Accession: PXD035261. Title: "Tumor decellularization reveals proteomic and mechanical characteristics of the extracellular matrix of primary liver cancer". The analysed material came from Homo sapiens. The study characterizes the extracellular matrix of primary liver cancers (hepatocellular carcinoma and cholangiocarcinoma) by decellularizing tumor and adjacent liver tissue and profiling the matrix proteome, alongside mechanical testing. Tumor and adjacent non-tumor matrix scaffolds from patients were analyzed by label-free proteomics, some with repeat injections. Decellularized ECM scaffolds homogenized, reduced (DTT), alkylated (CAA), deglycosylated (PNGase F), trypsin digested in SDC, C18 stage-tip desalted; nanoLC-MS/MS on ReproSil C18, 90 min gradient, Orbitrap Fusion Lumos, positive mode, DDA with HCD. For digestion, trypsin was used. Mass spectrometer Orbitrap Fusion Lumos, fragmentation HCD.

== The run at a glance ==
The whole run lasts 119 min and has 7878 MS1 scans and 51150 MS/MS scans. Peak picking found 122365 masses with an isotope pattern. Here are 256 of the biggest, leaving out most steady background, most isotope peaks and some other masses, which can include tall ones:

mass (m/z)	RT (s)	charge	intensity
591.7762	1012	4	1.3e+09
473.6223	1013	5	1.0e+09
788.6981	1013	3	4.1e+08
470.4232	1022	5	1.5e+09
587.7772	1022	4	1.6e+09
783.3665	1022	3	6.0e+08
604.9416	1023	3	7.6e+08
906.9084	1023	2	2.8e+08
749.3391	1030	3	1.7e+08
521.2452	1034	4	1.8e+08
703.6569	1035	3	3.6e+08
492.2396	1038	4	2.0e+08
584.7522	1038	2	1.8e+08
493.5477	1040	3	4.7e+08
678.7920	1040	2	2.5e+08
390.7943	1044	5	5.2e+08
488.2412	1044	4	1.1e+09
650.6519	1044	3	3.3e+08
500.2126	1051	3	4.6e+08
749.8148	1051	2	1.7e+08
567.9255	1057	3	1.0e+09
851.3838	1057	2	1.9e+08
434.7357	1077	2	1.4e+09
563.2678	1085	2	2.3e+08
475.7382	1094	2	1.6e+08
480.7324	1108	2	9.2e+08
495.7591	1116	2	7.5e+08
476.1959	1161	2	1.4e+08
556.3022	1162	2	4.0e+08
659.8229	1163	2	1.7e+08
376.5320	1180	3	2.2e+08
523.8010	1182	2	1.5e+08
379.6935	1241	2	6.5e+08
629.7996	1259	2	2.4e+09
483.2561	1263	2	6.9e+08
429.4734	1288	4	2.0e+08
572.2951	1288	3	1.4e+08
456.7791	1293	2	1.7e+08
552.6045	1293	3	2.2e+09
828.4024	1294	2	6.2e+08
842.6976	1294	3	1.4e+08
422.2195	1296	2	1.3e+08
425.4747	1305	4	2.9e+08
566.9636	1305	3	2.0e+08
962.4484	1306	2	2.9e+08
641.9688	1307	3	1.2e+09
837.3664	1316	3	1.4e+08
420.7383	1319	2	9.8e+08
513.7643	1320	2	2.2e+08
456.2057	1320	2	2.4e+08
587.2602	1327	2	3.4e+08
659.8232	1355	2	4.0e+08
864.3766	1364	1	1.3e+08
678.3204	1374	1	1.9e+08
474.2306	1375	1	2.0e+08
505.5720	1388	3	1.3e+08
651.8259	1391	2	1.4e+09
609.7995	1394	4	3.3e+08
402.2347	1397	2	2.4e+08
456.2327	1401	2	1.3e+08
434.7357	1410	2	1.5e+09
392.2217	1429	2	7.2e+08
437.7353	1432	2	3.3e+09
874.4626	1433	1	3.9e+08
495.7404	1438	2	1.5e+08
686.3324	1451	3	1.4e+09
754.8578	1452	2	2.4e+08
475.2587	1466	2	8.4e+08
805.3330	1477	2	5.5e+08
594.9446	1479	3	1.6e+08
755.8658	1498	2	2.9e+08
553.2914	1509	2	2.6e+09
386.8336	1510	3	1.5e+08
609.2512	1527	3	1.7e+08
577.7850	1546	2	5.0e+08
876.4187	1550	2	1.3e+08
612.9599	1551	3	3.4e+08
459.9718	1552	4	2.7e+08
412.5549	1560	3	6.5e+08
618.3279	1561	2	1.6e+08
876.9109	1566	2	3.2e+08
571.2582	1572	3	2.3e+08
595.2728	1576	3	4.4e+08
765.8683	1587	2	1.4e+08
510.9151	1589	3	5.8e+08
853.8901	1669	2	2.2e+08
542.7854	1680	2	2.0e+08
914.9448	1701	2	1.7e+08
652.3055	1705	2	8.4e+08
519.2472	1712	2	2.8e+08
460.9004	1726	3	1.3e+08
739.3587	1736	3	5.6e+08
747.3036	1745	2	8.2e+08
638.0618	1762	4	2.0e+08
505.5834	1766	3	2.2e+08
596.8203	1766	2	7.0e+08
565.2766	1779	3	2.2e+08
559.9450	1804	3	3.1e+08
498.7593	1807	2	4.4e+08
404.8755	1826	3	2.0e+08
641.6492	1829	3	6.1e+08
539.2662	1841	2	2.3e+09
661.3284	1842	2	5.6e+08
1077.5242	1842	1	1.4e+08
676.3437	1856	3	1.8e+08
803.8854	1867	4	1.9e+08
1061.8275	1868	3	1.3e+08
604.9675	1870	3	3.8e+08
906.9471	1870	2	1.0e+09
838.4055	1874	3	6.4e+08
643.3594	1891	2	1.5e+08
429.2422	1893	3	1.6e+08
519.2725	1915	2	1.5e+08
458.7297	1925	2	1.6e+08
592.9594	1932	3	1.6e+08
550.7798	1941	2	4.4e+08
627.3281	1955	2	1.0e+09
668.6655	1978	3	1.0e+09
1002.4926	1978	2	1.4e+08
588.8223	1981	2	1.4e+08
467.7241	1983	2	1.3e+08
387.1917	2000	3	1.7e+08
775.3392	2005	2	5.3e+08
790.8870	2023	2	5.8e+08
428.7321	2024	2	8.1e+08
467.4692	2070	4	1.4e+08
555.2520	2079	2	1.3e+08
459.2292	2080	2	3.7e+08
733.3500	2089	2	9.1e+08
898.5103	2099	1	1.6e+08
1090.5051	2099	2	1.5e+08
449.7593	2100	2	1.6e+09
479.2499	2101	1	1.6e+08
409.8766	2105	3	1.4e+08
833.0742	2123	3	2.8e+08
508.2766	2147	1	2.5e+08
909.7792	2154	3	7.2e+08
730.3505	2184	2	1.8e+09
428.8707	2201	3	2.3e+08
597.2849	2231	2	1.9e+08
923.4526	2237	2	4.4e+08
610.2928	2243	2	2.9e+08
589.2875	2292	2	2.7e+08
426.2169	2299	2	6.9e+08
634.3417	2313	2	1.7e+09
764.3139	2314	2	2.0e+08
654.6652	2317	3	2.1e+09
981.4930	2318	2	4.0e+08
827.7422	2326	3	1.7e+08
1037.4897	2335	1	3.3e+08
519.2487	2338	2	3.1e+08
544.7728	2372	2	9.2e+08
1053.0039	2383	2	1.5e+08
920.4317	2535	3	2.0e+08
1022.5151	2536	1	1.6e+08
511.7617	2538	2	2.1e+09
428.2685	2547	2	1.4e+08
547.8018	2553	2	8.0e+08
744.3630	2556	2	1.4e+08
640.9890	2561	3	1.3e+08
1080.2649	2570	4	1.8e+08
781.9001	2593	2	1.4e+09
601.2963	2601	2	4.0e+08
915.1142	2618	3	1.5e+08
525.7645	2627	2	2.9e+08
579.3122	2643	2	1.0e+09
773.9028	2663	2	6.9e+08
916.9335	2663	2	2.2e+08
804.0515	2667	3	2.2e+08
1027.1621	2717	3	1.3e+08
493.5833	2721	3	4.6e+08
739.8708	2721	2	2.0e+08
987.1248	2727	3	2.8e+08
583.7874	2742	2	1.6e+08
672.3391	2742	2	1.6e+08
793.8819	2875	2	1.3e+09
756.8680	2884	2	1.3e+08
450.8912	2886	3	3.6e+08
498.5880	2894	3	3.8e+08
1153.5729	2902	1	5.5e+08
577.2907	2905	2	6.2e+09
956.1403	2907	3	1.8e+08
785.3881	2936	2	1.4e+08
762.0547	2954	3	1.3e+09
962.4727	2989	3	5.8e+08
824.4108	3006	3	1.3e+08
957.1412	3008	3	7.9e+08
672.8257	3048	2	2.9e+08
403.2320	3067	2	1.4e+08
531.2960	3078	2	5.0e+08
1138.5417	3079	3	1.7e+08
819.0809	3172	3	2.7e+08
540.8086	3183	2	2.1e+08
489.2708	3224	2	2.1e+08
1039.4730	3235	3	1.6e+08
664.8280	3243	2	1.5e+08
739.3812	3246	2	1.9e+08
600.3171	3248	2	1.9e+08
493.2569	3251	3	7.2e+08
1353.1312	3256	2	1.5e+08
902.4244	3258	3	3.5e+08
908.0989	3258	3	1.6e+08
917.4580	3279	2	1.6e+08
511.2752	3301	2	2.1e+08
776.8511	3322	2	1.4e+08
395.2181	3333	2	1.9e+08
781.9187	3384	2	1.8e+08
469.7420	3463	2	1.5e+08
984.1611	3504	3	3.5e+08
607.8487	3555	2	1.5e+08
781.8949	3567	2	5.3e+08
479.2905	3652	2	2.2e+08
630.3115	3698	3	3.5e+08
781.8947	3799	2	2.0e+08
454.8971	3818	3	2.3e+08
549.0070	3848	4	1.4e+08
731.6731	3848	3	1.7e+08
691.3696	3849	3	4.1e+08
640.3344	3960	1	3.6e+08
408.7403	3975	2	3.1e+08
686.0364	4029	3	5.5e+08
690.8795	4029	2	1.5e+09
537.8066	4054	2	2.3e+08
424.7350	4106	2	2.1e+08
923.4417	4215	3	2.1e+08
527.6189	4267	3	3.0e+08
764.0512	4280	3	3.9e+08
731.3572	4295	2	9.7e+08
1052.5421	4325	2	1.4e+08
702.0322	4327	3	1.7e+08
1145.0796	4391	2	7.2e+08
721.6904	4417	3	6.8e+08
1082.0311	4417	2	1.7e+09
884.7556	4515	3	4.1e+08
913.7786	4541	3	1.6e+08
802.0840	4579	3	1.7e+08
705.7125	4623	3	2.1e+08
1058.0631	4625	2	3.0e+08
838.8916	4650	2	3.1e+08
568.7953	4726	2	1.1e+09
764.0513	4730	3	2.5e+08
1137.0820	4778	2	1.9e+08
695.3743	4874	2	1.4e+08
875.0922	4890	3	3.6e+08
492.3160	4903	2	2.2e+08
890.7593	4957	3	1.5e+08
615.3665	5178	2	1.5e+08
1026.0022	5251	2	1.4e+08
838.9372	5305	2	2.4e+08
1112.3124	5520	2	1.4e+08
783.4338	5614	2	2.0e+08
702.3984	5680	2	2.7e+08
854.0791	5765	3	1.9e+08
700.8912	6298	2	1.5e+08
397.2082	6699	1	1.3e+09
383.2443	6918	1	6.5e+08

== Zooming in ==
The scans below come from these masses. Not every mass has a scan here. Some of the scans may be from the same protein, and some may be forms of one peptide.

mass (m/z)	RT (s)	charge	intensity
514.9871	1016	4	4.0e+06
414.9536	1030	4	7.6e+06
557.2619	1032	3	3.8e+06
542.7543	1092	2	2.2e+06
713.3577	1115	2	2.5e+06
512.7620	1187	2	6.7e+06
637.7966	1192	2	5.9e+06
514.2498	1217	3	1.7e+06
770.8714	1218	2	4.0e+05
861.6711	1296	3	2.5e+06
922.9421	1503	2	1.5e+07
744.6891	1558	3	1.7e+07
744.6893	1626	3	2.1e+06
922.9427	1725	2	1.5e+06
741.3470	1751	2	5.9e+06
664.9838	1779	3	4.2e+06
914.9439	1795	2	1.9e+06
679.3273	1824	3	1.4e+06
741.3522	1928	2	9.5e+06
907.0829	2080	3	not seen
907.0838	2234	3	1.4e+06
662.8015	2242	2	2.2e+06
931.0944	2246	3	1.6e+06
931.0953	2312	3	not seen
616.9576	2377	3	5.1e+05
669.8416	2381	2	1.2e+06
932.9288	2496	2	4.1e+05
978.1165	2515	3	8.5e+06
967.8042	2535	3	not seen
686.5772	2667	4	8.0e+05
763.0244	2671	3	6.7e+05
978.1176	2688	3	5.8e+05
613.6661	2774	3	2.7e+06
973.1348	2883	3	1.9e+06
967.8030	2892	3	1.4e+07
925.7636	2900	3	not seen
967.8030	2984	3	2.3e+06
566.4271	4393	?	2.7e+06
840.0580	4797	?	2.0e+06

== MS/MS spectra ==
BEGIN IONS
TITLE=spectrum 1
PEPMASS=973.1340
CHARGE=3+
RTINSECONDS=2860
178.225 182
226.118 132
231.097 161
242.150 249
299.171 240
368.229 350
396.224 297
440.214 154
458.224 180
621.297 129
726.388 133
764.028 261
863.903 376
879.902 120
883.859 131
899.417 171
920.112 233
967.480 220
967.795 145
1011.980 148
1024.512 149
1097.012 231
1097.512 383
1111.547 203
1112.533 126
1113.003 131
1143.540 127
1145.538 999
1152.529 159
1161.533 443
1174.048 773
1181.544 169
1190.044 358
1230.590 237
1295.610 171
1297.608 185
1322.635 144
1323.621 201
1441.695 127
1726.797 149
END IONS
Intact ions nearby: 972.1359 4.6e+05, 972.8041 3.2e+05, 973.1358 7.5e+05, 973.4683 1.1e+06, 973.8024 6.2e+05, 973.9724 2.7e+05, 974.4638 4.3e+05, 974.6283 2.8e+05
Assigned peaks:
- 726.388: y8
- 1011.980: y23++
- 1024.512: y12
- 1097.012: y25++
- 1097.512: y25++ iso1
- 1111.547: y13
- 1297.608: y15
- 1323.621: y30++
Interpretation: GLTGP[Oxidation]IGP[Oxidation]P[Oxidation]GP[Oxidation]AGAP[Oxidation]GDKGESGPSGPAGPTGAR (speculative, 30%) / GLTGPIGP[Oxidation]P[Oxidation]GP[Oxidation]AGAP[Oxidation]GDKGESGP[Oxidation]SGPAGPTGAR (speculative, 5%)
Same sequence; the site is what is uncertain.

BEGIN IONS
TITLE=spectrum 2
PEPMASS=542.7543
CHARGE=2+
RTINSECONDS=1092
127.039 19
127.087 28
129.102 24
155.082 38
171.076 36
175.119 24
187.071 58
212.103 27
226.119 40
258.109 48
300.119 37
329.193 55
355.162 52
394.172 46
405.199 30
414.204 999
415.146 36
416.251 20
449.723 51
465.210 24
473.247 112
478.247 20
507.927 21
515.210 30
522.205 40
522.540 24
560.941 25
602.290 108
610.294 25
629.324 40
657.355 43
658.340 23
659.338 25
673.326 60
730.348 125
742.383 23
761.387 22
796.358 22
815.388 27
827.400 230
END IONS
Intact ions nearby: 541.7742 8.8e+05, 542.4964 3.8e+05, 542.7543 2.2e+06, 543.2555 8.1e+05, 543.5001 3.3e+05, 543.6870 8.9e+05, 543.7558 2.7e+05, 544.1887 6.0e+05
Assigned peaks:
- 127.087: PG-CO internal
- 155.082: PG internal
- 175.119: y1
- 187.071: b2
- 226.119: GAP internal
- 258.109: b3
- 329.193: y3
- 355.162: b4
- 394.172: b5-H2O
- 405.199: y9-H2O++
- 414.204: y9++
- 449.723: y10++
- 465.210: b6-H2O
- 473.247: y5
- 602.290: y6
- 673.326: y7
- 730.348: y8
- 827.400: y9
Interpretation: EGAPGAEGSPGR (firm, 99%)

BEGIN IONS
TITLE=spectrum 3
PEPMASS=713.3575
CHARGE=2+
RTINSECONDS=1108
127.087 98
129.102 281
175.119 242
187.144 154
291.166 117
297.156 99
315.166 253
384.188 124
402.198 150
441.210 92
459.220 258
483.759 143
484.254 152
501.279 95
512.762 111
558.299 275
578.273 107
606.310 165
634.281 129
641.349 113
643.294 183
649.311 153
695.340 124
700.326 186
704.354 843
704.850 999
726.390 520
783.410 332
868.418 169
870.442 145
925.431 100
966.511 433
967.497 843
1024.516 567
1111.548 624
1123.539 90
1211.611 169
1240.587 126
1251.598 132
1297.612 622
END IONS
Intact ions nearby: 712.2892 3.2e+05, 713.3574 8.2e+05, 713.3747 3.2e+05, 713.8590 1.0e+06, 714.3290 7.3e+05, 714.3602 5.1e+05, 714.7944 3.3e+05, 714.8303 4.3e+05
Assigned peaks:
- 175.119: y1
- 297.156: b3-H2O
- 315.166: b3
- 384.188: b4-H2O
- 402.198: b4
- 441.210: b5-H2O
- 459.220: b5
- 484.254: y11++
- 501.279: y5
- 512.762: y12++
- 558.299: y6
- 649.311: y15++
- 700.326: b8
- 704.354: precursor-H2O++
- 704.850: precursor-NH3++
- 726.390: y8
- 783.410: y9
- 868.418: b10
- 870.442: y10
- 925.431: b11
- 967.497: y11
- 1024.516: y12
- 1111.548: y13
- 1123.539: b13
- 1240.587: y14
- 1251.598: b15
- 1297.612: y15
Interpretation: KGESGPSGPAGPTGAR (firm, 99%)

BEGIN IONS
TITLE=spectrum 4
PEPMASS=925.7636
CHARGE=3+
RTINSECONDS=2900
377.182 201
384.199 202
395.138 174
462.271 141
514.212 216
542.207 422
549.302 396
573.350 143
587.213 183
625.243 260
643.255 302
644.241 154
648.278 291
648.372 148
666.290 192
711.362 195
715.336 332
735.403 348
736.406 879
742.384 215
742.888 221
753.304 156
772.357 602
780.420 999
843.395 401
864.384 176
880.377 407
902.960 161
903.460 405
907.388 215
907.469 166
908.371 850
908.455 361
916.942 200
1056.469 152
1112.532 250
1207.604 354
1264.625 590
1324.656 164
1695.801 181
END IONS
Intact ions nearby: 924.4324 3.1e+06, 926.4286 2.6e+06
Assigned peaks: nothing assigned
Interpretation: unknown

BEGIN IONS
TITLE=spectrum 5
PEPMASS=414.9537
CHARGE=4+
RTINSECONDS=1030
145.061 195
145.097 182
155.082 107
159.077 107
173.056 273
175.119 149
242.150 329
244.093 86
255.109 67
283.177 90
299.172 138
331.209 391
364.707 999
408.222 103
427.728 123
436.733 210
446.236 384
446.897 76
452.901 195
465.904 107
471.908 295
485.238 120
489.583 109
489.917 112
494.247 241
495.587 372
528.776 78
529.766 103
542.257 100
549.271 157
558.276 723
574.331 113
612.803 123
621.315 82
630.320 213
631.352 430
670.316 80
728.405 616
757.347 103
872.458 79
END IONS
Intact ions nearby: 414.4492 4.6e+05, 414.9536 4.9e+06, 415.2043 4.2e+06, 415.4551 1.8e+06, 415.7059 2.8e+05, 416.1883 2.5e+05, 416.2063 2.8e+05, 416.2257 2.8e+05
Assigned peaks:
- 145.061: a2
- 155.082: PG internal
- 173.056: b2
- 175.119: y1
- 242.150: P[Oxidation]K internal
- 244.093: b3
- 283.177: PGK internal
- 299.172: GP[Oxidation]K internal
- 331.209: y3
- 364.707: y7++
- 408.222: y8++
- 427.728: y9-H2O++
- 436.733: y9++
- 446.236: y4
- 452.901: y14+++
- 471.908: y15+++
- 485.238: y10-H2O++
- 494.247: y10++
- 495.587: y16+++
- 529.766: y11++
- 542.257: b6
- 549.271: y12-H2O++
- 558.276: y12++
- 574.331: y5
- 631.352: y6
- 670.316: b8
- 728.405: y7
- 872.458: y9
Interpretation: GDAGP[Oxidation]KGADGSPGKDGVR (fair, 65%)

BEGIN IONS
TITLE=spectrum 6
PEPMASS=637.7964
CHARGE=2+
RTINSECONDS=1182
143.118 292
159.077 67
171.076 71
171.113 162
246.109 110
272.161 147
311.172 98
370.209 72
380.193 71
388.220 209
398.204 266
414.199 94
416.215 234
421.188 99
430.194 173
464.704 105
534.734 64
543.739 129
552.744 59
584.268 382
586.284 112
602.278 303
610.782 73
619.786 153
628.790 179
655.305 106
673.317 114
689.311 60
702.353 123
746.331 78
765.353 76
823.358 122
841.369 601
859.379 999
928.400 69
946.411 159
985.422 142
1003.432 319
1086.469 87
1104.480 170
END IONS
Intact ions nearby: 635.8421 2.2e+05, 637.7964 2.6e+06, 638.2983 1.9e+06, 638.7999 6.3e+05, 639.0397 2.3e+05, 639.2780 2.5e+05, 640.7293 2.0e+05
Assigned peaks:
- 143.118: a2
- 159.077: TG internal
- 171.076: P[Oxidation]G internal
- 171.113: b2
- 246.109: TGS internal
- 272.161: b3
- 311.172: b4-H2O
- 388.220: a5
- 398.204: b5-H2O
- 414.199: y4-H2O
- 416.215: b5
- 421.188: y9-H2O++
- 430.194: y9++
- 464.704: y10-H2O++
- 543.739: y12-H2O++
- 552.744: y12++
- 584.268: y6-H2O
- 586.284: b7
- 602.278: y6
- 628.790: precursor-H2O++
- 655.305: b8-H2O
- 673.317: b8
- 689.311: y7
- 746.331: y8
- 841.369: y9-H2O
- 859.379: y9
- 928.400: y10-H2O
- 946.411: y10
- 985.422: y11-H2O
- 1003.432: y11
- 1086.469: y12-H2O
- 1104.480: y12
Interpretation: GLTGSP[Oxidation]GSP[Oxidation]GP[Oxidation]DGK (fair, 75%)

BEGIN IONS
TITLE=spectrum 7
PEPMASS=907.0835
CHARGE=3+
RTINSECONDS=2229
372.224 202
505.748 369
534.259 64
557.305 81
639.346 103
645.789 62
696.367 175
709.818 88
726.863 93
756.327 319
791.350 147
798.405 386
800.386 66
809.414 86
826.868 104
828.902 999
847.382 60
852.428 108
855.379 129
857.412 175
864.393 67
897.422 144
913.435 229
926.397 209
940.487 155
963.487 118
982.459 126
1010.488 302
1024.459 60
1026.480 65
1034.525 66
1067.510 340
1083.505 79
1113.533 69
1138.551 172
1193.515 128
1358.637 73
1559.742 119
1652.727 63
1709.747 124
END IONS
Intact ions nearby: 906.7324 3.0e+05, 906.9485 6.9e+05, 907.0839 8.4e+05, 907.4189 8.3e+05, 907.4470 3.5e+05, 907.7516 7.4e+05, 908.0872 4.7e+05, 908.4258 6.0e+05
Assigned peaks: nothing assigned
Interpretation: no confident match

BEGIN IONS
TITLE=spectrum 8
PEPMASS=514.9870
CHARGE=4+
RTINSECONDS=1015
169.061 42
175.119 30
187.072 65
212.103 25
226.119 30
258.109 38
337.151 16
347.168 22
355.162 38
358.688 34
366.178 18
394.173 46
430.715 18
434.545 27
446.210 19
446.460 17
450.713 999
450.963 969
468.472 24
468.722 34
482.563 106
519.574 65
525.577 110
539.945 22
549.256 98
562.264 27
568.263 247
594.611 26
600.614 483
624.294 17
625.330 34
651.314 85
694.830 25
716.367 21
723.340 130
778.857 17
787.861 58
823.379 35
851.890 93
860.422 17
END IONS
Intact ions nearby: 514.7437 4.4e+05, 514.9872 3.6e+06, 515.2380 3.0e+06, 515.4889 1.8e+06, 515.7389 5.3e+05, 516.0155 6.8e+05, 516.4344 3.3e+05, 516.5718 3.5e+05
Relative to scan 2, the neutral mass is about 972.42 Da heavier. The peaks in common include that scan's b2, b3, b4 and y1.
Assigned peaks:
- 169.061: b2-H2O
- 175.119: y1
- 187.072: b2
- 226.119: GAP internal
- 258.109: b3
- 337.151: b4-H2O
- 347.168: y3
- 355.162: b4
- 358.688: y7++
- 394.173: b5-H2O
- 430.715: y9++
- 434.545: y13+++
- 450.713: y19++++
- 450.963: y19++++ iso1
- 468.472: y20++++
- 468.722: y20++++ iso1
- 482.563: y15+++
- 525.577: y16+++
- 549.256: y17+++
- 568.263: y18+++
- 600.614: y19+++
- 624.294: y20+++
- 651.314: y13++
- 694.830: y14++
- 716.367: y7
- 723.340: y15++
- 778.857: y16-H2O++
- 787.861: y16++
- 823.379: y17++
- 851.890: y18++
- 860.422: y9
Interpretation: EGAPGAEGSP[Oxidation]GRDGSP[Oxidation]GAKGDR (fair, 70%)

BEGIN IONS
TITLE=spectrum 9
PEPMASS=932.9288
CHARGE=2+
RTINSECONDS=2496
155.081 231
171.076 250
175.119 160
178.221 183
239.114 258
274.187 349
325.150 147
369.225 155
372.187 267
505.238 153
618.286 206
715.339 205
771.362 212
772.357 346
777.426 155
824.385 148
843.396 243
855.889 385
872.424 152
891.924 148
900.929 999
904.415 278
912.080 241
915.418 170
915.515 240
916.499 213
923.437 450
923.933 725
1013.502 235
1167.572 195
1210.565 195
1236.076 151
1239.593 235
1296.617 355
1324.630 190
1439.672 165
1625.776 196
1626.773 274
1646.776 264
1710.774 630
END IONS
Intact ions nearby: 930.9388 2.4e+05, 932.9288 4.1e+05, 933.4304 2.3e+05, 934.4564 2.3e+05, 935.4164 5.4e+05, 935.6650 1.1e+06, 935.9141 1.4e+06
Assigned peaks:
- 155.081: b2
- 171.076: P[Oxidation]G internal
- 175.119: y1
- 325.150: b4
- 505.238: y5
- 618.286: y6
- 715.339: y7
- 772.357: y8
- 843.396: y9
- 855.889: y18++
- 872.424: y19-CH4SO++
- 900.929: precursor-CH4SO++
- 904.415: y19++
- 1013.502: y11
- 1239.593: y13
- 1296.617: y14
- 1646.776: y18-CH4SO
- 1710.774: y18
Interpretation: GPP[Oxidation]GPM[Oxidation]GP[Oxidation]P[Oxidation]GLAGPP[Oxidation]GESGR (tentative, 50%) / GPP[Oxidation]GP[Oxidation]MGP[Oxidation]P[Oxidation]GLAGPP[Oxidation]GESGR (speculative, 20%)
Same sequence; the site is what is uncertain.

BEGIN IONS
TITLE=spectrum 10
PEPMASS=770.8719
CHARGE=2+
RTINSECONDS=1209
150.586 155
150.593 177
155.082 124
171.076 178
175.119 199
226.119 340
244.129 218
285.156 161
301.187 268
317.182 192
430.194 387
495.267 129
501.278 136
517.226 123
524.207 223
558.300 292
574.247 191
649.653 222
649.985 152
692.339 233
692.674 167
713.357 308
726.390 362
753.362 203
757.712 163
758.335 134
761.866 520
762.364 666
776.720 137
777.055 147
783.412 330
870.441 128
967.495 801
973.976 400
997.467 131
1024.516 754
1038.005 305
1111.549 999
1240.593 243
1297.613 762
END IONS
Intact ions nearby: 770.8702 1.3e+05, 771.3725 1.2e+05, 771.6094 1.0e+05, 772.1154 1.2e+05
Against scan 3, this peptide measures about 115.03 Da heavier. Recurring here: scan 3's y8, y9, y10, y11, y12, y13, y14 and y15. Moved by the same mass: that scan's b3 to 430.194 (b4 here), b4 to 517.226 (b5 here), b5 to 574.247 (b6 here).
Assigned peaks:
- 155.082: GP internal
- 175.119: y1
- 226.119: b2-H2O
- 244.129: b2
- 430.194: b4
- 501.278: y5
- 517.226: b5
- 558.300: y6
- 574.247: b6
- 713.357: y16++
- 726.390: y8
- 758.335: b8
- 761.866: precursor-H2O++
- 762.364: precursor-NH3++
- 783.412: y9
- 870.441: y10
- 967.495: y11
- 1024.516: y12
- 1111.549: y13
- 1240.593: y14
- 1297.613: y15
Interpretation: DKGESGPSGPAGPTGAR (firm, 99%)

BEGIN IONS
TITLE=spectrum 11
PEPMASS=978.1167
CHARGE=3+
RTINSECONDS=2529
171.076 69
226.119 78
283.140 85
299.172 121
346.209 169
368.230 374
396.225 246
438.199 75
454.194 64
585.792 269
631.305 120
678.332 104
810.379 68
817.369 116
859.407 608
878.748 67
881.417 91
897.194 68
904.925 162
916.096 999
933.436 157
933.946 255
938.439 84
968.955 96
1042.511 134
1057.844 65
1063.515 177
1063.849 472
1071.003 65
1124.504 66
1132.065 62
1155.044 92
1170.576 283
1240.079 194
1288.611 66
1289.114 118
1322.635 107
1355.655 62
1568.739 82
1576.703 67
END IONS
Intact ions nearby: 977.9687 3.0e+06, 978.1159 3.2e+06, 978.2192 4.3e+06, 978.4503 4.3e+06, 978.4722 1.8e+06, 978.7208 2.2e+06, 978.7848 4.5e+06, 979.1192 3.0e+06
Assigned peaks:
- 226.119: GPA internal
- 283.140: GQP internal
- 346.209: y4
- 438.199: P[Oxidation]GPP[Oxidation]G internal
- 454.194: b5
- 585.792: y13++
- 631.305: y7
- 678.332: y15++
- 817.369: y9
- 904.925: y20++
- 916.096: y31+++
- 933.436: y21++
- 968.955: y22++
- 1071.003: y24++
- 1124.504: b13
- 1155.044: y26++
- 1170.576: y13
- 1240.079: y28++
- 1288.611: y29++
- 1289.114: y29++ iso1
- 1355.655: y15
Interpretation: GEP[Oxidation]GPP[Oxidation]GPAGFAGPP[Oxidation]GADGQPGAKGEP[Oxidation]GDAGAK (speculative, 35%)

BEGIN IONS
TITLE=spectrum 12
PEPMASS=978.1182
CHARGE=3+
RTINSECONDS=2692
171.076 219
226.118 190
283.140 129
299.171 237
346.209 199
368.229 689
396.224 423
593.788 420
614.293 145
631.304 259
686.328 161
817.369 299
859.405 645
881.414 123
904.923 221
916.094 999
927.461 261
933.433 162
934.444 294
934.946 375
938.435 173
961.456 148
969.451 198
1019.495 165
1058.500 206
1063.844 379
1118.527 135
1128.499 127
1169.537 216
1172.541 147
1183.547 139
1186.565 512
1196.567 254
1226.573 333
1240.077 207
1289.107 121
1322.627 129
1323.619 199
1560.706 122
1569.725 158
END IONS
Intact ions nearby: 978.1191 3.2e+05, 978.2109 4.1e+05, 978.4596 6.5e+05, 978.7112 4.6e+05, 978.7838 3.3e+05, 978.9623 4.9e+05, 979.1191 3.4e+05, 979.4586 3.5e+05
Assigned peaks:
- 226.118: GPA internal
- 283.140: GPAG internal
- 346.209: y4
- 593.788: y13++
- 631.304: y7
- 686.328: y15++
- 817.369: y9
- 904.923: y20++
- 916.094: y31+++
- 933.433: y21++
- 1169.537: y13-NH3
- 1183.547: y27++
- 1186.565: y13
- 1240.077: y28++
Interpretation: GEP[Oxidation]GPP[Oxidation]GPAGFAGPPGADGQP[Oxidation]GAKGEP[Oxidation]GDAGAK (speculative, 35%)

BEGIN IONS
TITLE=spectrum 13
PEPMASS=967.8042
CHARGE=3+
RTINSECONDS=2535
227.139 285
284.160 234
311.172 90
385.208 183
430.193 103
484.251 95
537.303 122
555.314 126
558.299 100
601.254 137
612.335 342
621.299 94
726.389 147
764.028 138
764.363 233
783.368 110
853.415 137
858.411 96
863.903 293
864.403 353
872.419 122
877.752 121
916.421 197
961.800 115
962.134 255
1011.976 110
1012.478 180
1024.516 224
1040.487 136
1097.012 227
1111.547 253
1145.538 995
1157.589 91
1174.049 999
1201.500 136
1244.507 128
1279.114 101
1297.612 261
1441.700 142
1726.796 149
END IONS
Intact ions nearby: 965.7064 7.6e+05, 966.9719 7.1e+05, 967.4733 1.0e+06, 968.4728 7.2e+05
Assigned peaks: nothing assigned
Interpretation: unidentified

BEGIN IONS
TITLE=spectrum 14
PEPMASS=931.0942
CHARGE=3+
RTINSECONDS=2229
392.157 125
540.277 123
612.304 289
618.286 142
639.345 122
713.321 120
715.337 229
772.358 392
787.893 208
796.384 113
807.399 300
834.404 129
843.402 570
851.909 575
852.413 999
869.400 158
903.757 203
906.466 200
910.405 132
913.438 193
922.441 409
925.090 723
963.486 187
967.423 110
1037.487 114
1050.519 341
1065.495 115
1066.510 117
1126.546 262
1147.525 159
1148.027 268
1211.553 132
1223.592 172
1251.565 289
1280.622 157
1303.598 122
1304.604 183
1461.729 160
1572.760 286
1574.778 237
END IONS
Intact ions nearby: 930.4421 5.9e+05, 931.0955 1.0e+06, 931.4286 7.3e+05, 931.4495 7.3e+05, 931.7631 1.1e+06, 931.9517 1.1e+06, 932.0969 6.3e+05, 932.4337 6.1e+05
Assigned peaks:
- 612.304: y13++
- 618.286: y6
- 715.337: y7
- 772.358: y8
- 843.402: y9
- 869.400: y28+++
- 910.405: b10-NH3
- 925.090: precursor-H2O+++
- 967.423: b11-NH3
- 1126.546: y12
- 1147.525: y24++
- 1148.027: y24++ iso1
- 1211.553: y26++
- 1223.592: y13
- 1251.565: b14
- 1280.622: y14
- 1303.598: y28++
Interpretation: QGPSGASGERGPP[Oxidation]GP[Oxidation]M[Oxidation]GPP[Oxidation]GLAGPP[Oxidation]GESGR (speculative, 25%) / QGPSGASGERGP[Oxidation]P[Oxidation]GPM[Oxidation]GPP[Oxidation]GLAGPP[Oxidation]GESGR (speculative, 5%) / QGPSGASGERGP[Oxidation]P[Oxidation]GP[Oxidation]MGPP[Oxidation]GLAGPP[Oxidation]GESGR (speculative, 5%)
Same sequence; the site is what is uncertain.

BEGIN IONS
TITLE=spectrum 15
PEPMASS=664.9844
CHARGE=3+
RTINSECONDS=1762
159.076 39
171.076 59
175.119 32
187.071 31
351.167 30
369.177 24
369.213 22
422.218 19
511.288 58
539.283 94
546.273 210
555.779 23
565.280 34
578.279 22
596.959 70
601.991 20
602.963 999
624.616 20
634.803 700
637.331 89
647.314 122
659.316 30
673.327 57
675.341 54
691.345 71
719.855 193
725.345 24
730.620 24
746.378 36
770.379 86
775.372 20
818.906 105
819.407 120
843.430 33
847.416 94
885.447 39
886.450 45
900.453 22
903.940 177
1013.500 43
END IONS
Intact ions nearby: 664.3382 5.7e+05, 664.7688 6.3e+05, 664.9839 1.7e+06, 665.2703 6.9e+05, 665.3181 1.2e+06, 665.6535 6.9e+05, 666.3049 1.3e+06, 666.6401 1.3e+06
Assigned peaks:
- 159.076: a2
- 171.076: P[Oxidation]G internal
- 175.119: y1
- 187.071: b2
- 369.177: P[Oxidation]GPT internal
- 369.213: PTGL internal
- 539.283: P[Oxidation]GPTGL internal
- 565.280: y18+++
- 578.279: y12++
- 602.963: y19+++
- 634.803: y13++
- 691.345: y14++
- 719.855: y15++
- 725.345: b8
- 770.379: y16++
- 818.906: y17++
- 819.407: y17++ iso1
- 847.416: y18++
- 903.940: y19++
Interpretation: GEP[Oxidation]GPTGLP[Oxidation]GPP[Oxidation]GERGGP[Oxidation]GSR (fair, 70%)

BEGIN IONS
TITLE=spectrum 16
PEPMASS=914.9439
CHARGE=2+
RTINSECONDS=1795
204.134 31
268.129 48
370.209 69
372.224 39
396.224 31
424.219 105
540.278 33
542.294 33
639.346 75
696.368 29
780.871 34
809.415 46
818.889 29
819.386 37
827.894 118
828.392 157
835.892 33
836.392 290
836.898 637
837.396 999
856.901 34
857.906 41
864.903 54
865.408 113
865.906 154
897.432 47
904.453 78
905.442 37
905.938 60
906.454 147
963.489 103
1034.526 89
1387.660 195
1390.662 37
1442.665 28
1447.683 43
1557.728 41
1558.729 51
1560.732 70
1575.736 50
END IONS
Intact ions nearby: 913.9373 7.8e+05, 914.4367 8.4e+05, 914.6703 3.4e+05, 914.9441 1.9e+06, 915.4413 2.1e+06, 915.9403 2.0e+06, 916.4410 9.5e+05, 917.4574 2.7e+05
Assigned peaks:
- 204.134: y2
- 268.129: GPP[Oxidation] internal
- 372.224: y4
- 396.224: a5
- 424.219: b5
- 542.294: y6
- 639.346: y7
- 696.368: y8
- 809.415: y9
- 827.894: y19-H2O++
- 828.392: y19-NH3++
- 836.898: y19++
- 837.396: y19++ iso1
- 856.901: y20-NH3++
- 865.408: y20++
- 865.906: y20++ iso1
- 905.938: precursor-H2O++
- 963.489: y11
- 1034.526: y12
- 1387.660: y16-H2O
- 1557.728: y18-H2O
- 1558.729: y18-H2O iso1
- 1575.736: y18
Interpretation: VGPP[Oxidation]GP[Oxidation]SGNAGPP[Oxidation]GPP[Oxidation]GPAGK (fair, 70%)

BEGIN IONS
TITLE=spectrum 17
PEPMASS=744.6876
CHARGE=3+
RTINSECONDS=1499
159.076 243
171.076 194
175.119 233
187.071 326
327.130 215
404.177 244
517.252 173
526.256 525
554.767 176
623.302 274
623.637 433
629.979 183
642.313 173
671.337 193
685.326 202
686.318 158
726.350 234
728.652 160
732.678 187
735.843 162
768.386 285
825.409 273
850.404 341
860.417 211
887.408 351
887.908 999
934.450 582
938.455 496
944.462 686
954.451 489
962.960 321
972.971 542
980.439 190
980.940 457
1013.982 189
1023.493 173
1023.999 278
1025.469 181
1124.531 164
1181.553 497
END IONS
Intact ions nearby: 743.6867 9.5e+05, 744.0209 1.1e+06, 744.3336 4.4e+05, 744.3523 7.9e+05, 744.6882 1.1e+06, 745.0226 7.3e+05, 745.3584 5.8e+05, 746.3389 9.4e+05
Assigned peaks:
- 159.076: a2
- 171.076: P[Oxidation]G internal
- 187.071: b2
- 327.130: b4-H2O
- 517.252: y11-H2O++
- 526.256: y11++
- 554.767: y12++
- 671.337: y7
- 726.350: b8
- 768.386: y8
- 825.409: y9
- 860.417: y18++
- 938.455: y10
- 944.462: y20++
- 972.971: y21++
- 1023.493: y22++
- 1023.999: y22++ iso1
- 1025.469: b11
- 1124.531: b12
- 1181.553: b13
Interpretation: GETGPAGRP[Oxidation]GEVGP[Oxidation]P[Oxidation]GPP[Oxidation]GPAGEK (tentative, 55%) / GETGPAGRP[Oxidation]GEVGP[Oxidation]P[Oxidation]GPPGP[Oxidation]AGEK (speculative, 15%)
Same sequence; the site is what is uncertain.

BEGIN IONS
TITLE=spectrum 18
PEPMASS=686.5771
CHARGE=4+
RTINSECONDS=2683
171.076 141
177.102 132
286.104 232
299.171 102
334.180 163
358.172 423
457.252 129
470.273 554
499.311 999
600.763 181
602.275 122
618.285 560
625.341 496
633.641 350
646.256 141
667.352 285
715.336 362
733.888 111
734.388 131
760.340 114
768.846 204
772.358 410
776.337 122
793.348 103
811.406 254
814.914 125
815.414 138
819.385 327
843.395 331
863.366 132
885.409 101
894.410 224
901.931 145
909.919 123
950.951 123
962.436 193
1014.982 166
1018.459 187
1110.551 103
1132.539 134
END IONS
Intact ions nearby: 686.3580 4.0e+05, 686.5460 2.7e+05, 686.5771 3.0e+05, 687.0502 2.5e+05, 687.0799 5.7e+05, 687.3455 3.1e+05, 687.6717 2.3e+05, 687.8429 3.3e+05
Assigned peaks:
- 299.171: GLAG internal
- 358.172: y7++
- 618.285: y6
- 715.336: y7
- 760.340: b17-NH3++
- 768.846: b17++
- 772.358: y8
- 843.395: y9
- 885.409: b20-H2O++
- 894.410: b20++
- 950.951: b21++
- 1014.982: b23++
- 1110.551: y12
Interpretation: QGPSGASGERGPP[Oxidation]GPMGPPGLAGPP[Oxidation]GESGR (speculative, 30%)

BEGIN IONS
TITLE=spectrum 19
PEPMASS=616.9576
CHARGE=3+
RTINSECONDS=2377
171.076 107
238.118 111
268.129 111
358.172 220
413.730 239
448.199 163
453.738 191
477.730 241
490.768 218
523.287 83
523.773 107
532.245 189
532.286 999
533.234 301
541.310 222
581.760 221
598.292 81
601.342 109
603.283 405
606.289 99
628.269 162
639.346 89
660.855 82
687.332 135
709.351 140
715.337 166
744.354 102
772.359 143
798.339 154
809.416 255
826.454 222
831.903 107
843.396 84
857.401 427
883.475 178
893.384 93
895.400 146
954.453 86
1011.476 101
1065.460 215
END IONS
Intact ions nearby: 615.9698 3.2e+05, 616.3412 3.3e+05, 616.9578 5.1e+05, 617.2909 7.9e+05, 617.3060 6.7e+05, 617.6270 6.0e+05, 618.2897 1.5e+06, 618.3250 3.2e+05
Assigned peaks:
- 268.129: b3
- 358.172: y7++
- 715.337: y7
- 772.359: y8
- 843.396: y9
- 893.384: b10
Interpretation: GPP[Oxidation]GPM[Oxidation]GPP[Oxidation]GLAGPP[Oxidation]GESGR (speculative, 10%) / GP[Oxidation]P[Oxidation]GPMGPP[Oxidation]GLAGPP[Oxidation]GESGR (speculative, 5%) / GPP[Oxidation]GP[Oxidation]MGPP[Oxidation]GLAGPP[Oxidation]GESGR (speculative, 5%) / GPP[Oxidation]GPMGP[Oxidation]P[Oxidation]GLAGPP[Oxidation]GESGR (speculative, 5%)
Same sequence; the site is what is uncertain.

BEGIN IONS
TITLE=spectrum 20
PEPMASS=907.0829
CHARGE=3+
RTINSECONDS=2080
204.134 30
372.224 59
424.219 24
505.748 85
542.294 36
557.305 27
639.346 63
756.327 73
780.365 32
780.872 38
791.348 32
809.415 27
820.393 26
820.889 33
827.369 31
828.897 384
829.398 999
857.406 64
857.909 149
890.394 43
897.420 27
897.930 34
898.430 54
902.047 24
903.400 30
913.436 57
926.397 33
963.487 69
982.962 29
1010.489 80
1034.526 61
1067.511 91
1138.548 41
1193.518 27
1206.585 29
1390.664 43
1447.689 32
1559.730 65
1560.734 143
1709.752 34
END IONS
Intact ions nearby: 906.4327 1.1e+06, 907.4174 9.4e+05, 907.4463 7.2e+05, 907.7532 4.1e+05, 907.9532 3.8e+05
Assigned peaks:
- 372.224: y4
- 505.748: y11++
- 557.305: y6
- 756.327: b8
- 791.348: b17++
- 897.420: y20++
- 897.930: y20++ iso1
- 898.430: y20++ iso2
- 913.436: y10
- 926.397: b10
- 1010.489: y11
- 1067.511: y12
- 1138.548: y13
- 1193.518: b13
- 1709.752: b19
Interpretation: GAP[Oxidation]GDRGEP[Oxidation]GPP[Oxidation]GP[Oxidation]AGFAGPP[Oxidation]GADGQPGAK (speculative, 30%)

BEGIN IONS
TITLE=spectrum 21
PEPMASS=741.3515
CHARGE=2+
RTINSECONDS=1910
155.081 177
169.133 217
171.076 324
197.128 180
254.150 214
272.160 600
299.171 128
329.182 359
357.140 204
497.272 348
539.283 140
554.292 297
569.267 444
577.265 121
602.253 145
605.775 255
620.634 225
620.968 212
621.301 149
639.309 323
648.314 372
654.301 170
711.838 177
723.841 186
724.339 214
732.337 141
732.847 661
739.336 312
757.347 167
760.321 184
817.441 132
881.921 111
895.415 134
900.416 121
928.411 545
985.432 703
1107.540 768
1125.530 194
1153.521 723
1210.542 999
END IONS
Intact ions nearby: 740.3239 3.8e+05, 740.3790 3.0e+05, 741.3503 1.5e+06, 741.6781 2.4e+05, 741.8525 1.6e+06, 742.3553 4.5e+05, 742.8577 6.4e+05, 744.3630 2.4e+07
Assigned peaks:
- 155.081: GP internal
- 169.133: PV-CO internal
- 197.128: PV internal
- 254.150: y3-H2O
- 272.160: y3
- 329.182: y4
- 497.272: y6
- 554.292: y7
- 577.265: b13++
- 602.253: b6
- 605.775: b14++
- 654.301: b15++
- 760.321: b8
- 900.416: a10
- 928.411: b10
- 985.432: b11
- 1125.530: a13
- 1153.521: b13
- 1210.542: b14
Interpretation: SGDRGETGPAGPAGPVG (good, 90%)

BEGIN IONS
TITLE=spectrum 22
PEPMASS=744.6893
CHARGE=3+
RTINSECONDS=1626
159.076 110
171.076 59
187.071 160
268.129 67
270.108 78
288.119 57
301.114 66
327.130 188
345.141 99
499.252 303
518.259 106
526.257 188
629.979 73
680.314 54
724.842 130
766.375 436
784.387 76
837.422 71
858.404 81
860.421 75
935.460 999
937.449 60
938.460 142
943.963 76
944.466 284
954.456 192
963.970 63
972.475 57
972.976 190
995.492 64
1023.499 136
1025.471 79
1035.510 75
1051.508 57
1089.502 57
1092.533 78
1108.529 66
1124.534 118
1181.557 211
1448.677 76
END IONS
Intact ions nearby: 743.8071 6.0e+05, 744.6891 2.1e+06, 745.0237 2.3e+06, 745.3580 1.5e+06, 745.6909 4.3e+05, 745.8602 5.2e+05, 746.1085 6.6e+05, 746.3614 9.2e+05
Assigned peaks:
- 159.076: a2
- 171.076: P[Oxidation]G internal
- 187.071: b2
- 268.129: GPP[Oxidation] internal
- 270.108: b3-H2O
- 288.119: b3
- 327.130: b4-H2O
- 345.141: b4
- 499.252: y5-H2O
- 526.257: y11++
- 724.842: b16++
- 766.375: y8-H2O
- 784.387: y8
- 858.404: b19++
- 860.421: y18++
- 935.460: y20-H2O++
- 944.466: y20++
- 954.456: y10
- 963.970: y21-H2O++
- 972.976: y21++
- 1023.499: y22++
- 1025.471: b11
- 1051.508: y11
- 1108.529: y12
- 1124.534: b12
- 1181.557: b13
- 1448.677: b16
Interpretation: GETGPAGRP[Oxidation]GEVGPP[Oxidation]GPP[Oxidation]GP[Oxidation]AGEK (speculative, 30%)

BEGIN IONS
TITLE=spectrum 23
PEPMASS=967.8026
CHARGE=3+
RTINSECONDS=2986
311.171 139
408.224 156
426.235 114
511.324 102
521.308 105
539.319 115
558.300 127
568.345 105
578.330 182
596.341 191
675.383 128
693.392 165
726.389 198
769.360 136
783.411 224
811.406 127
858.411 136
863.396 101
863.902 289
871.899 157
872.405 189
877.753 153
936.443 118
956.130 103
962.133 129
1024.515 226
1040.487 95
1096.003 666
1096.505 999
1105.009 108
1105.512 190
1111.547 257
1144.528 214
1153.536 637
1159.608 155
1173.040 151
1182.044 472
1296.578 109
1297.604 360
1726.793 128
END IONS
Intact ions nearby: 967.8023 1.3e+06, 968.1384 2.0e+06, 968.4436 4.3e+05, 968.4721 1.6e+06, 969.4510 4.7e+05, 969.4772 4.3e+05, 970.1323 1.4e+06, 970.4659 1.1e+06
Assigned peaks: nothing assigned
Interpretation: unidentified

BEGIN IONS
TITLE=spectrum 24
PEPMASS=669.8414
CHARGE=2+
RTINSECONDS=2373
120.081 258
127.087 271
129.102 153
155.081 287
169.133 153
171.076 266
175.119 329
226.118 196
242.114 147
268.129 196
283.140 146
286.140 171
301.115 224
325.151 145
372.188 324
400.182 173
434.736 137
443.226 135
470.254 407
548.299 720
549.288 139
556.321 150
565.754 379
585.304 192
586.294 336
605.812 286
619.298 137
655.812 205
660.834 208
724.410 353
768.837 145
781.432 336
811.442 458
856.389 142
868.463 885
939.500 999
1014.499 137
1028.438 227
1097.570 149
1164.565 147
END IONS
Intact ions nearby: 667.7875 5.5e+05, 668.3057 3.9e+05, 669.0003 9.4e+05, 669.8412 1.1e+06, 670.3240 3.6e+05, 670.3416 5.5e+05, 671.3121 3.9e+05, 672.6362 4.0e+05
Assigned peaks:
- 127.087: GP-CO internal
- 155.081: GP internal
- 175.119: y1
- 226.118: AGP internal
- 283.140: GPAG internal
- 301.115: b4
- 372.188: a5
- 400.182: b5
- 434.736: y9++
- 470.254: y10++
- 548.299: y12++
- 586.294: y6
- 605.812: y13++
- 660.834: precursor-H2O++
- 811.442: y8
- 868.463: y9
- 939.500: y10
- 1164.565: b14
Interpretation: GADGVAGPKGPAGER (firm, 99%)

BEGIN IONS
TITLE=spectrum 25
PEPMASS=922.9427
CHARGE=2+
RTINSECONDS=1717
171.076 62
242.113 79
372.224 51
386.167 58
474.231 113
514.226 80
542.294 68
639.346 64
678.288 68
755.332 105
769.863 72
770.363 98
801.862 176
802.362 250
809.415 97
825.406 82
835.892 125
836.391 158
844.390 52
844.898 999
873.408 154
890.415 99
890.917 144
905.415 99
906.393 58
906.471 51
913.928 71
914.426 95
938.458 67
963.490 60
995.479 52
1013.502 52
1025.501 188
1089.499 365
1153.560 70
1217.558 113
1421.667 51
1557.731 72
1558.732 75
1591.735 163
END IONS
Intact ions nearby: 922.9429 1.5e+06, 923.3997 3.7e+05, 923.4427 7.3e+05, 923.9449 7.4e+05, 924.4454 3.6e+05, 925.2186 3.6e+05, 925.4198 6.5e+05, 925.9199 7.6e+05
Assigned peaks:
- 171.076: P[Oxidation]G internal
- 242.113: GPS internal
- 372.224: y4
- 542.294: y6
- 825.406: y9
- 835.892: y19-H2O++
- 836.391: y19-NH3++
- 844.898: y19++
- 873.408: y20++
- 914.426: precursor-NH3++
- 938.458: y10
- 995.479: y11
- 1421.667: y16
- 1591.735: y18
Interpretation: VGPP[Oxidation]GPSGNAGP[Oxidation]P[Oxidation]GP[Oxidation]P[Oxidation]GPAGK (speculative, 25%) / VGPP[Oxidation]GP[Oxidation]SGNAGP[Oxidation]P[Oxidation]GPP[Oxidation]GPAGK (speculative, 5%)
Same sequence; the site is what is uncertain.

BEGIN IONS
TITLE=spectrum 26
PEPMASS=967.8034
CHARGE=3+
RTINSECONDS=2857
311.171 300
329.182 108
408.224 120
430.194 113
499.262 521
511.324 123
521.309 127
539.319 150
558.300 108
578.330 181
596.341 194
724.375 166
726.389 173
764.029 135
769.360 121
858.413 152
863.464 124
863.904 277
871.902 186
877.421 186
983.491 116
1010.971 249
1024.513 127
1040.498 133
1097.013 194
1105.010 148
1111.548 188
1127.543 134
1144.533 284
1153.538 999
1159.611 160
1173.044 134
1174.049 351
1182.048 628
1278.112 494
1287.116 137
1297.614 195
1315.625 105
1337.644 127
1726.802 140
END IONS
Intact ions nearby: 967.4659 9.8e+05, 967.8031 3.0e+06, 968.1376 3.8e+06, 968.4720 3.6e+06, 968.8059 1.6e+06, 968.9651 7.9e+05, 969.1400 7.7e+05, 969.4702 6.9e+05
Assigned peaks: nothing assigned
Interpretation: unidentified

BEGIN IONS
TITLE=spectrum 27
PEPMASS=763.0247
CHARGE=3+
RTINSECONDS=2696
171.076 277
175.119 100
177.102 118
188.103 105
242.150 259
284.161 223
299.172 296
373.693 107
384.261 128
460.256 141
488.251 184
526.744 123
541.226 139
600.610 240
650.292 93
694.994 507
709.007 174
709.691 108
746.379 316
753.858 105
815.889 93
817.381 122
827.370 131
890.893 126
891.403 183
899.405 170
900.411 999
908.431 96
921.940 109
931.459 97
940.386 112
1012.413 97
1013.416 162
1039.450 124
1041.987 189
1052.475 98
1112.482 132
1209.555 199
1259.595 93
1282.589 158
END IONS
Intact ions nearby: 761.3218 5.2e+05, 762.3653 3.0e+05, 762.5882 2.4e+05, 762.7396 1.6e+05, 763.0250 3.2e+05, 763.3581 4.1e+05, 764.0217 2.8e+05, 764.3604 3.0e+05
Assigned peaks:
- 175.119: y1
- 177.102: a2
- 284.161: P[Oxidation]GL internal
- 299.172: P[Oxidation]GK internal
- 460.256: a5
- 488.251: b5
- 694.994: y22+++
- 817.381: y9
- 891.403: y19-H2O++
- 900.411: y19++
- 1041.987: y22++
Interpretation: GFP[Oxidation]GLP[Oxidation]GP[Oxidation]SGEP[Oxidation]GKQGPSGASGER (speculative, 30%) / GFP[Oxidation]GLP[Oxidation]GPSGEP[Oxidation]GKQGP[Oxidation]SGASGER (speculative, 10%)
Same sequence; the site is what is uncertain.

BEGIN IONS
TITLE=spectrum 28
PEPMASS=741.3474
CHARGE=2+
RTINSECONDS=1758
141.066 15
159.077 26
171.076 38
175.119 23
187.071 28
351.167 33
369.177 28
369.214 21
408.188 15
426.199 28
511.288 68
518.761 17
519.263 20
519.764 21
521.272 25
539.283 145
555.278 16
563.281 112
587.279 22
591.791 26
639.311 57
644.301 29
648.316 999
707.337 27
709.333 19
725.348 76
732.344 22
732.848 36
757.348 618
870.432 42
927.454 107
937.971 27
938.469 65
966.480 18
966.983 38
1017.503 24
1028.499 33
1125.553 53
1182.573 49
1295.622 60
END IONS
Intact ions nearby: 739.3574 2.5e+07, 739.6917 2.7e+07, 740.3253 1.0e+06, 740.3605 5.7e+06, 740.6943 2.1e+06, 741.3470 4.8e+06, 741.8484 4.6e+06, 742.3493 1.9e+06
Assigned peaks:
- 159.077: a2
- 171.076: P[Oxidation]G internal
- 175.119: y1
- 187.071: b2
- 369.177: P[Oxidation]GPT internal
- 369.214: PTGL internal
- 426.199: P[Oxidation]GPTG internal
- 539.283: P[Oxidation]GPTGL internal
- 563.281: y11++
- 587.279: y5
- 591.791: y12++
- 639.311: y13-H2O++
- 644.301: y6
- 648.316: y13++
- 707.337: b8-H2O
- 725.348: b8
- 732.344: precursor-H2O++
- 732.848: precursor-H2O++ iso1
- 757.348: y7
- 870.432: y8
- 927.454: y9
- 1028.499: y10
- 1125.553: y11
- 1182.573: y12
- 1295.622: y13
Interpretation: GEP[Oxidation]GPTGLP[Oxidation]GP[Oxidation]P[Oxidation]GER (fair, 75%)

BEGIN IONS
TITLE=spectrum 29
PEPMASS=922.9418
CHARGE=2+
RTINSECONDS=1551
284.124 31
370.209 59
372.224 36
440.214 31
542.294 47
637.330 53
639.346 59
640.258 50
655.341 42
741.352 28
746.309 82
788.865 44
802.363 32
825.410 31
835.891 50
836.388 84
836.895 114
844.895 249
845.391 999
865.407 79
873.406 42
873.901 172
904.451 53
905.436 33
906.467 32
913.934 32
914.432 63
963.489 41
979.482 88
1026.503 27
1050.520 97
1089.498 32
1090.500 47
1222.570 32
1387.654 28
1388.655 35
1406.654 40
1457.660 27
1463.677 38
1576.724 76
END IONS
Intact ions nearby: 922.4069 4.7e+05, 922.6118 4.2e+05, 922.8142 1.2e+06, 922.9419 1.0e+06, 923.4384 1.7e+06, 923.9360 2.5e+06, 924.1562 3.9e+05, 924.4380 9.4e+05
Assigned peaks:
- 284.124: GP[Oxidation]P[Oxidation] internal
- 372.224: y4
- 440.214: b5
- 542.294: y6
- 655.341: y7
- 825.410: y9
- 835.891: y19-H2O++
- 836.388: y19-NH3++
- 836.895: y19-NH3++ iso1
- 844.895: y19++
- 873.406: y20++
- 905.436: y10-NH3
- 913.934: precursor-H2O++
- 914.432: precursor-NH3++
- 979.482: y11
- 1050.520: y12
- 1387.654: y16-H2O
- 1388.655: y16-NH3
Interpretation: VGP[Oxidation]P[Oxidation]GPSGNAGPP[Oxidation]GP[Oxidation]P[Oxidation]GPAGK (speculative, 35%)

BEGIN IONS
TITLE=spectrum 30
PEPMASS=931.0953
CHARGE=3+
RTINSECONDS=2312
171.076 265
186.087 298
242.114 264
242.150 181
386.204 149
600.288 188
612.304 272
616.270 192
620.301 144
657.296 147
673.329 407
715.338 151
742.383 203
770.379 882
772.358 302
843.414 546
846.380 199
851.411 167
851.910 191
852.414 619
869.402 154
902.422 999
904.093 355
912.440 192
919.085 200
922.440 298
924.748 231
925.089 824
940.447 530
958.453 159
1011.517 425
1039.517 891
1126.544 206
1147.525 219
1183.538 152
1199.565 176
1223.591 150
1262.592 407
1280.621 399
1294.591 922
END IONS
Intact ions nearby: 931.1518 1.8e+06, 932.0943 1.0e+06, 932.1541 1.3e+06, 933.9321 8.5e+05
Assigned peaks:
- 186.087: b2
- 242.114: GPS internal
- 242.150: GLA internal
- 612.304: y13++
- 715.338: y7
- 772.358: y8
- 869.402: y28+++
- 925.089: precursor-H2O+++
- 1126.544: y12
- 1147.525: y24++
- 1223.591: y13
- 1280.621: y14
- 1294.591: y28-H2O++
Interpretation: QGPSGASGERGP[Oxidation]P[Oxidation]GP[Oxidation]MGPP[Oxidation]GLAGPP[Oxidation]GESGR (speculative, 10%) / QGPSGASGERGPP[Oxidation]GP[Oxidation]M[Oxidation]GPP[Oxidation]GLAGPP[Oxidation]GESGR (speculative, 10%) / QGPSGASGERGP[Oxidation]P[Oxidation]GPM[Oxidation]GPP[Oxidation]GLAGPP[Oxidation]GESGR (speculative, 10%)
Same sequence; the site is what is uncertain.

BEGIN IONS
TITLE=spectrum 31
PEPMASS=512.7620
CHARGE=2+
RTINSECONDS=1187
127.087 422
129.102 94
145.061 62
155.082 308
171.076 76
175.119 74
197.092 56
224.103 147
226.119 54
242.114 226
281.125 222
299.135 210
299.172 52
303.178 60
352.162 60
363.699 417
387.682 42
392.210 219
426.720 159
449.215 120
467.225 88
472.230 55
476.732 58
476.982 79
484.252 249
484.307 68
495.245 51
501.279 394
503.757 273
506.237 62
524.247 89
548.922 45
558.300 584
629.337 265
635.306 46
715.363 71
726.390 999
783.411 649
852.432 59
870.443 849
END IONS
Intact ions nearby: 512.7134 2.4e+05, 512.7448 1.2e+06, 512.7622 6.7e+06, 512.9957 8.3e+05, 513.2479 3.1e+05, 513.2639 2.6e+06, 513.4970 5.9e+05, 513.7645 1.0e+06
Relative to scan 3, this peptide measures about 401.19 Da lighter. Shared peaks include that scan's y1, y5, y6, y8, y9, y10 and y11++. Moved by the same mass: scan 3's b8 to 299.135 (b4 here), b10 to 467.225 (b6 here), b11 to 524.247 (b7 here).
Assigned peaks:
- 127.087: a2
- 145.061: SG internal
- 155.082: b2
- 175.119: y1
- 224.103: b3-H2O
- 226.119: GPA internal
- 242.114: b3
- 281.125: b4-H2O
- 299.135: b4
- 303.178: y3
- 363.699: y8++
- 392.210: y9++
- 426.720: y10-H2O++
- 449.215: b6-H2O
- 467.225: b6
- 484.252: y11++
- 501.279: y5
- 503.757: precursor-H2O++
- 506.237: b7-H2O
- 524.247: b7
- 558.300: y6
- 629.337: y7
- 726.390: y8
- 783.411: y9
- 852.432: y10-H2O
- 870.443: y10
Interpretation: GPSGPAGPTGAR (firm, 99%)

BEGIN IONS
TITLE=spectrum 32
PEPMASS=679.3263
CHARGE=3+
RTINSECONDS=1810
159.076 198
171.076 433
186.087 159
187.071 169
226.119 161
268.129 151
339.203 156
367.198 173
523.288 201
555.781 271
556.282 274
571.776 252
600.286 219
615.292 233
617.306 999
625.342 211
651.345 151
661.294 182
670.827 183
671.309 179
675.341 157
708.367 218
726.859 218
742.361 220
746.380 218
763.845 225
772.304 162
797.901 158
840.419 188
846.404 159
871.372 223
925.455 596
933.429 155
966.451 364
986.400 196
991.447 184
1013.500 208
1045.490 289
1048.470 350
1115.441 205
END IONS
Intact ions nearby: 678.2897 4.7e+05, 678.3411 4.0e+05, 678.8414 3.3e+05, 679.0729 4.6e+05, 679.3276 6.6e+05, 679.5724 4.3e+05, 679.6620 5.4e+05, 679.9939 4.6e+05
Assigned peaks:
- 159.076: a2
- 187.071: b2
- 268.129: P[Oxidation]GP internal
- 367.198: P[Oxidation]GPV internal
- 523.288: P[Oxidation]GPVGV internal
- 571.776: y11++
- 600.286: y12++
- 617.306: y19+++
- 675.341: y6
- 742.361: y15++
- 746.380: y7
- 840.419: y17++
- 925.455: y19++
Interpretation: GEP[Oxidation]GPVGVQGP[Oxidation]P[Oxidation]GP[Oxidation]AGEEGKR (tentative, 40%)

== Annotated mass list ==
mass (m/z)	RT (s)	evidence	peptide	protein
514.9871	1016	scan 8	EGAPGAEGSP[Oxidation]GRDGSP[Oxidation]GAKGDR (uncertain)	COL1A1, if the peptide is right
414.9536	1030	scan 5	GDAGP[Oxidation]KGADGSPGKDGVR (uncertain)	COL1A1, if the peptide is right
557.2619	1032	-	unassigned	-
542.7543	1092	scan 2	EGAPGAEGSPGR	COL1A1
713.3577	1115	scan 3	KGESGPSGPAGPTGAR	COL1A1
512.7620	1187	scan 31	GPSGPAGPTGAR	COL1A1
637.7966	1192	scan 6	GLTGSP[Oxidation]GSP[Oxidation]GP[Oxidation]DGK (uncertain)	COL1A1, if the peptide is right
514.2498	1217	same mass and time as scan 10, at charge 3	DKGESGPSGPAGPTGAR	COL1A1
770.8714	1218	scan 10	DKGESGPSGPAGPTGAR	COL1A1
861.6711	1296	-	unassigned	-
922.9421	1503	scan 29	VGP[Oxidation]P[Oxidation]GPSGNAGPP[Oxidation]GP[Oxidation]P[Oxidation]GPAGK (only a guess)	COL1A1, if the peptide is right
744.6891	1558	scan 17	GETGPAGRP[Oxidation]GEVGP[Oxidation]P[Oxidation]GPP[Oxidation]GPAGEK (uncertain)	COL1A1, if the peptide is right
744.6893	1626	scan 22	GETGPAGRP[Oxidation]GEVGPP[Oxidation]GPP[Oxidation]GP[Oxidation]AGEK (only a guess)	COL1A1, if the peptide is right
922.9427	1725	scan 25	VGPP[Oxidation]GPSGNAGP[Oxidation]P[Oxidation]GP[Oxidation]P[Oxidation]GPAGK (only a guess)	COL1A1, if the peptide is right
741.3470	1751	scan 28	GEP[Oxidation]GPTGLP[Oxidation]GP[Oxidation]P[Oxidation]GER (uncertain)	COL1A1, if the peptide is right
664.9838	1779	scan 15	GEP[Oxidation]GPTGLP[Oxidation]GPP[Oxidation]GERGGP[Oxidation]GSR (uncertain)	COL1A1, if the peptide is right
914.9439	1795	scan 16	VGPP[Oxidation]GP[Oxidation]SGNAGPP[Oxidation]GPP[Oxidation]GPAGK (uncertain)	COL1A1, if the peptide is right
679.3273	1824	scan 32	GEP[Oxidation]GPVGVQGP[Oxidation]P[Oxidation]GP[Oxidation]AGEEGKR (only a guess)	COL1A1, if the peptide is right
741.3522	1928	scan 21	SGDRGETGPAGPAGPVG	COL1A1
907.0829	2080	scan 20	GAP[Oxidation]GDRGEP[Oxidation]GPP[Oxidation]GP[Oxidation]AGFAGPP[Oxidation]GADGQPGAK (only a guess)	COL1A1, if the peptide is right
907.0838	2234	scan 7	unassigned	-
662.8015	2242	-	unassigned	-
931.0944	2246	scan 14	QGPSGASGERGPP[Oxidation]GP[Oxidation]M[Oxidation]GPP[Oxidation]GLAGPP[Oxidation]GESGR (only a guess)	COL1A1, if the peptide is right
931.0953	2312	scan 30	QGPSGASGERGP[Oxidation]P[Oxidation]GP[Oxidation]MGPP[Oxidation]GLAGPP[Oxidation]GESGR (only a guess)	COL1A1, if the peptide is right
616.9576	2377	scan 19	GPP[Oxidation]GPM[Oxidation]GPP[Oxidation]GLAGPP[Oxidation]GESGR (only a guess)	COL1A1, if the peptide is right
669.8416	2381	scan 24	GADGVAGPKGPAGER	COL1A1
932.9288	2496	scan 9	GPP[Oxidation]GPM[Oxidation]GP[Oxidation]P[Oxidation]GLAGPP[Oxidation]GESGR (uncertain)	COL1A1, if the peptide is right
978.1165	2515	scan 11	GEP[Oxidation]GPP[Oxidation]GPAGFAGPP[Oxidation]GADGQPGAKGEP[Oxidation]GDAGAK (only a guess)	COL1A1, if the peptide is right
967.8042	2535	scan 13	unassigned	-
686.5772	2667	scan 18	QGPSGASGERGPP[Oxidation]GPMGPPGLAGPP[Oxidation]GESGR (only a guess)	COL1A1, if the peptide is right
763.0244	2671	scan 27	GFP[Oxidation]GLP[Oxidation]GP[Oxidation]SGEP[Oxidation]GKQGPSGASGER (only a guess)	COL1A1, if the peptide is right
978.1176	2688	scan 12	GEP[Oxidation]GPP[Oxidation]GPAGFAGPPGADGQP[Oxidation]GAKGEP[Oxidation]GDAGAK (only a guess)	COL1A1, if the peptide is right
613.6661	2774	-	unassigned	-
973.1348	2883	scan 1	GLTGP[Oxidation]IGP[Oxidation]P[Oxidation]GP[Oxidation]AGAP[Oxidation]GDKGESGPSGPAGPTGAR (only a guess)	COL1A1, if the peptide is right
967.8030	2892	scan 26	unassigned	-
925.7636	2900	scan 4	unassigned	-
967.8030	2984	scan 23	unassigned	-
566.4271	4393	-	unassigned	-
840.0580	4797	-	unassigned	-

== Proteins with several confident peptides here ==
- Scans 2, 3, 10, 21, 24 and 31: 6 peptides of Collagen alpha-1(I) chain (COL1A1, P02452). These scans cover residues 497-511, 780-796, 1015-1026 and 1063-1079 of its 1464 residues. Scans 1, 5, 6, 8, 9, 11, 12, 14, 15, 16, 17, 18, 19, 20, 22, 25, 27, 28, 29, 30 and 32 may belong here too.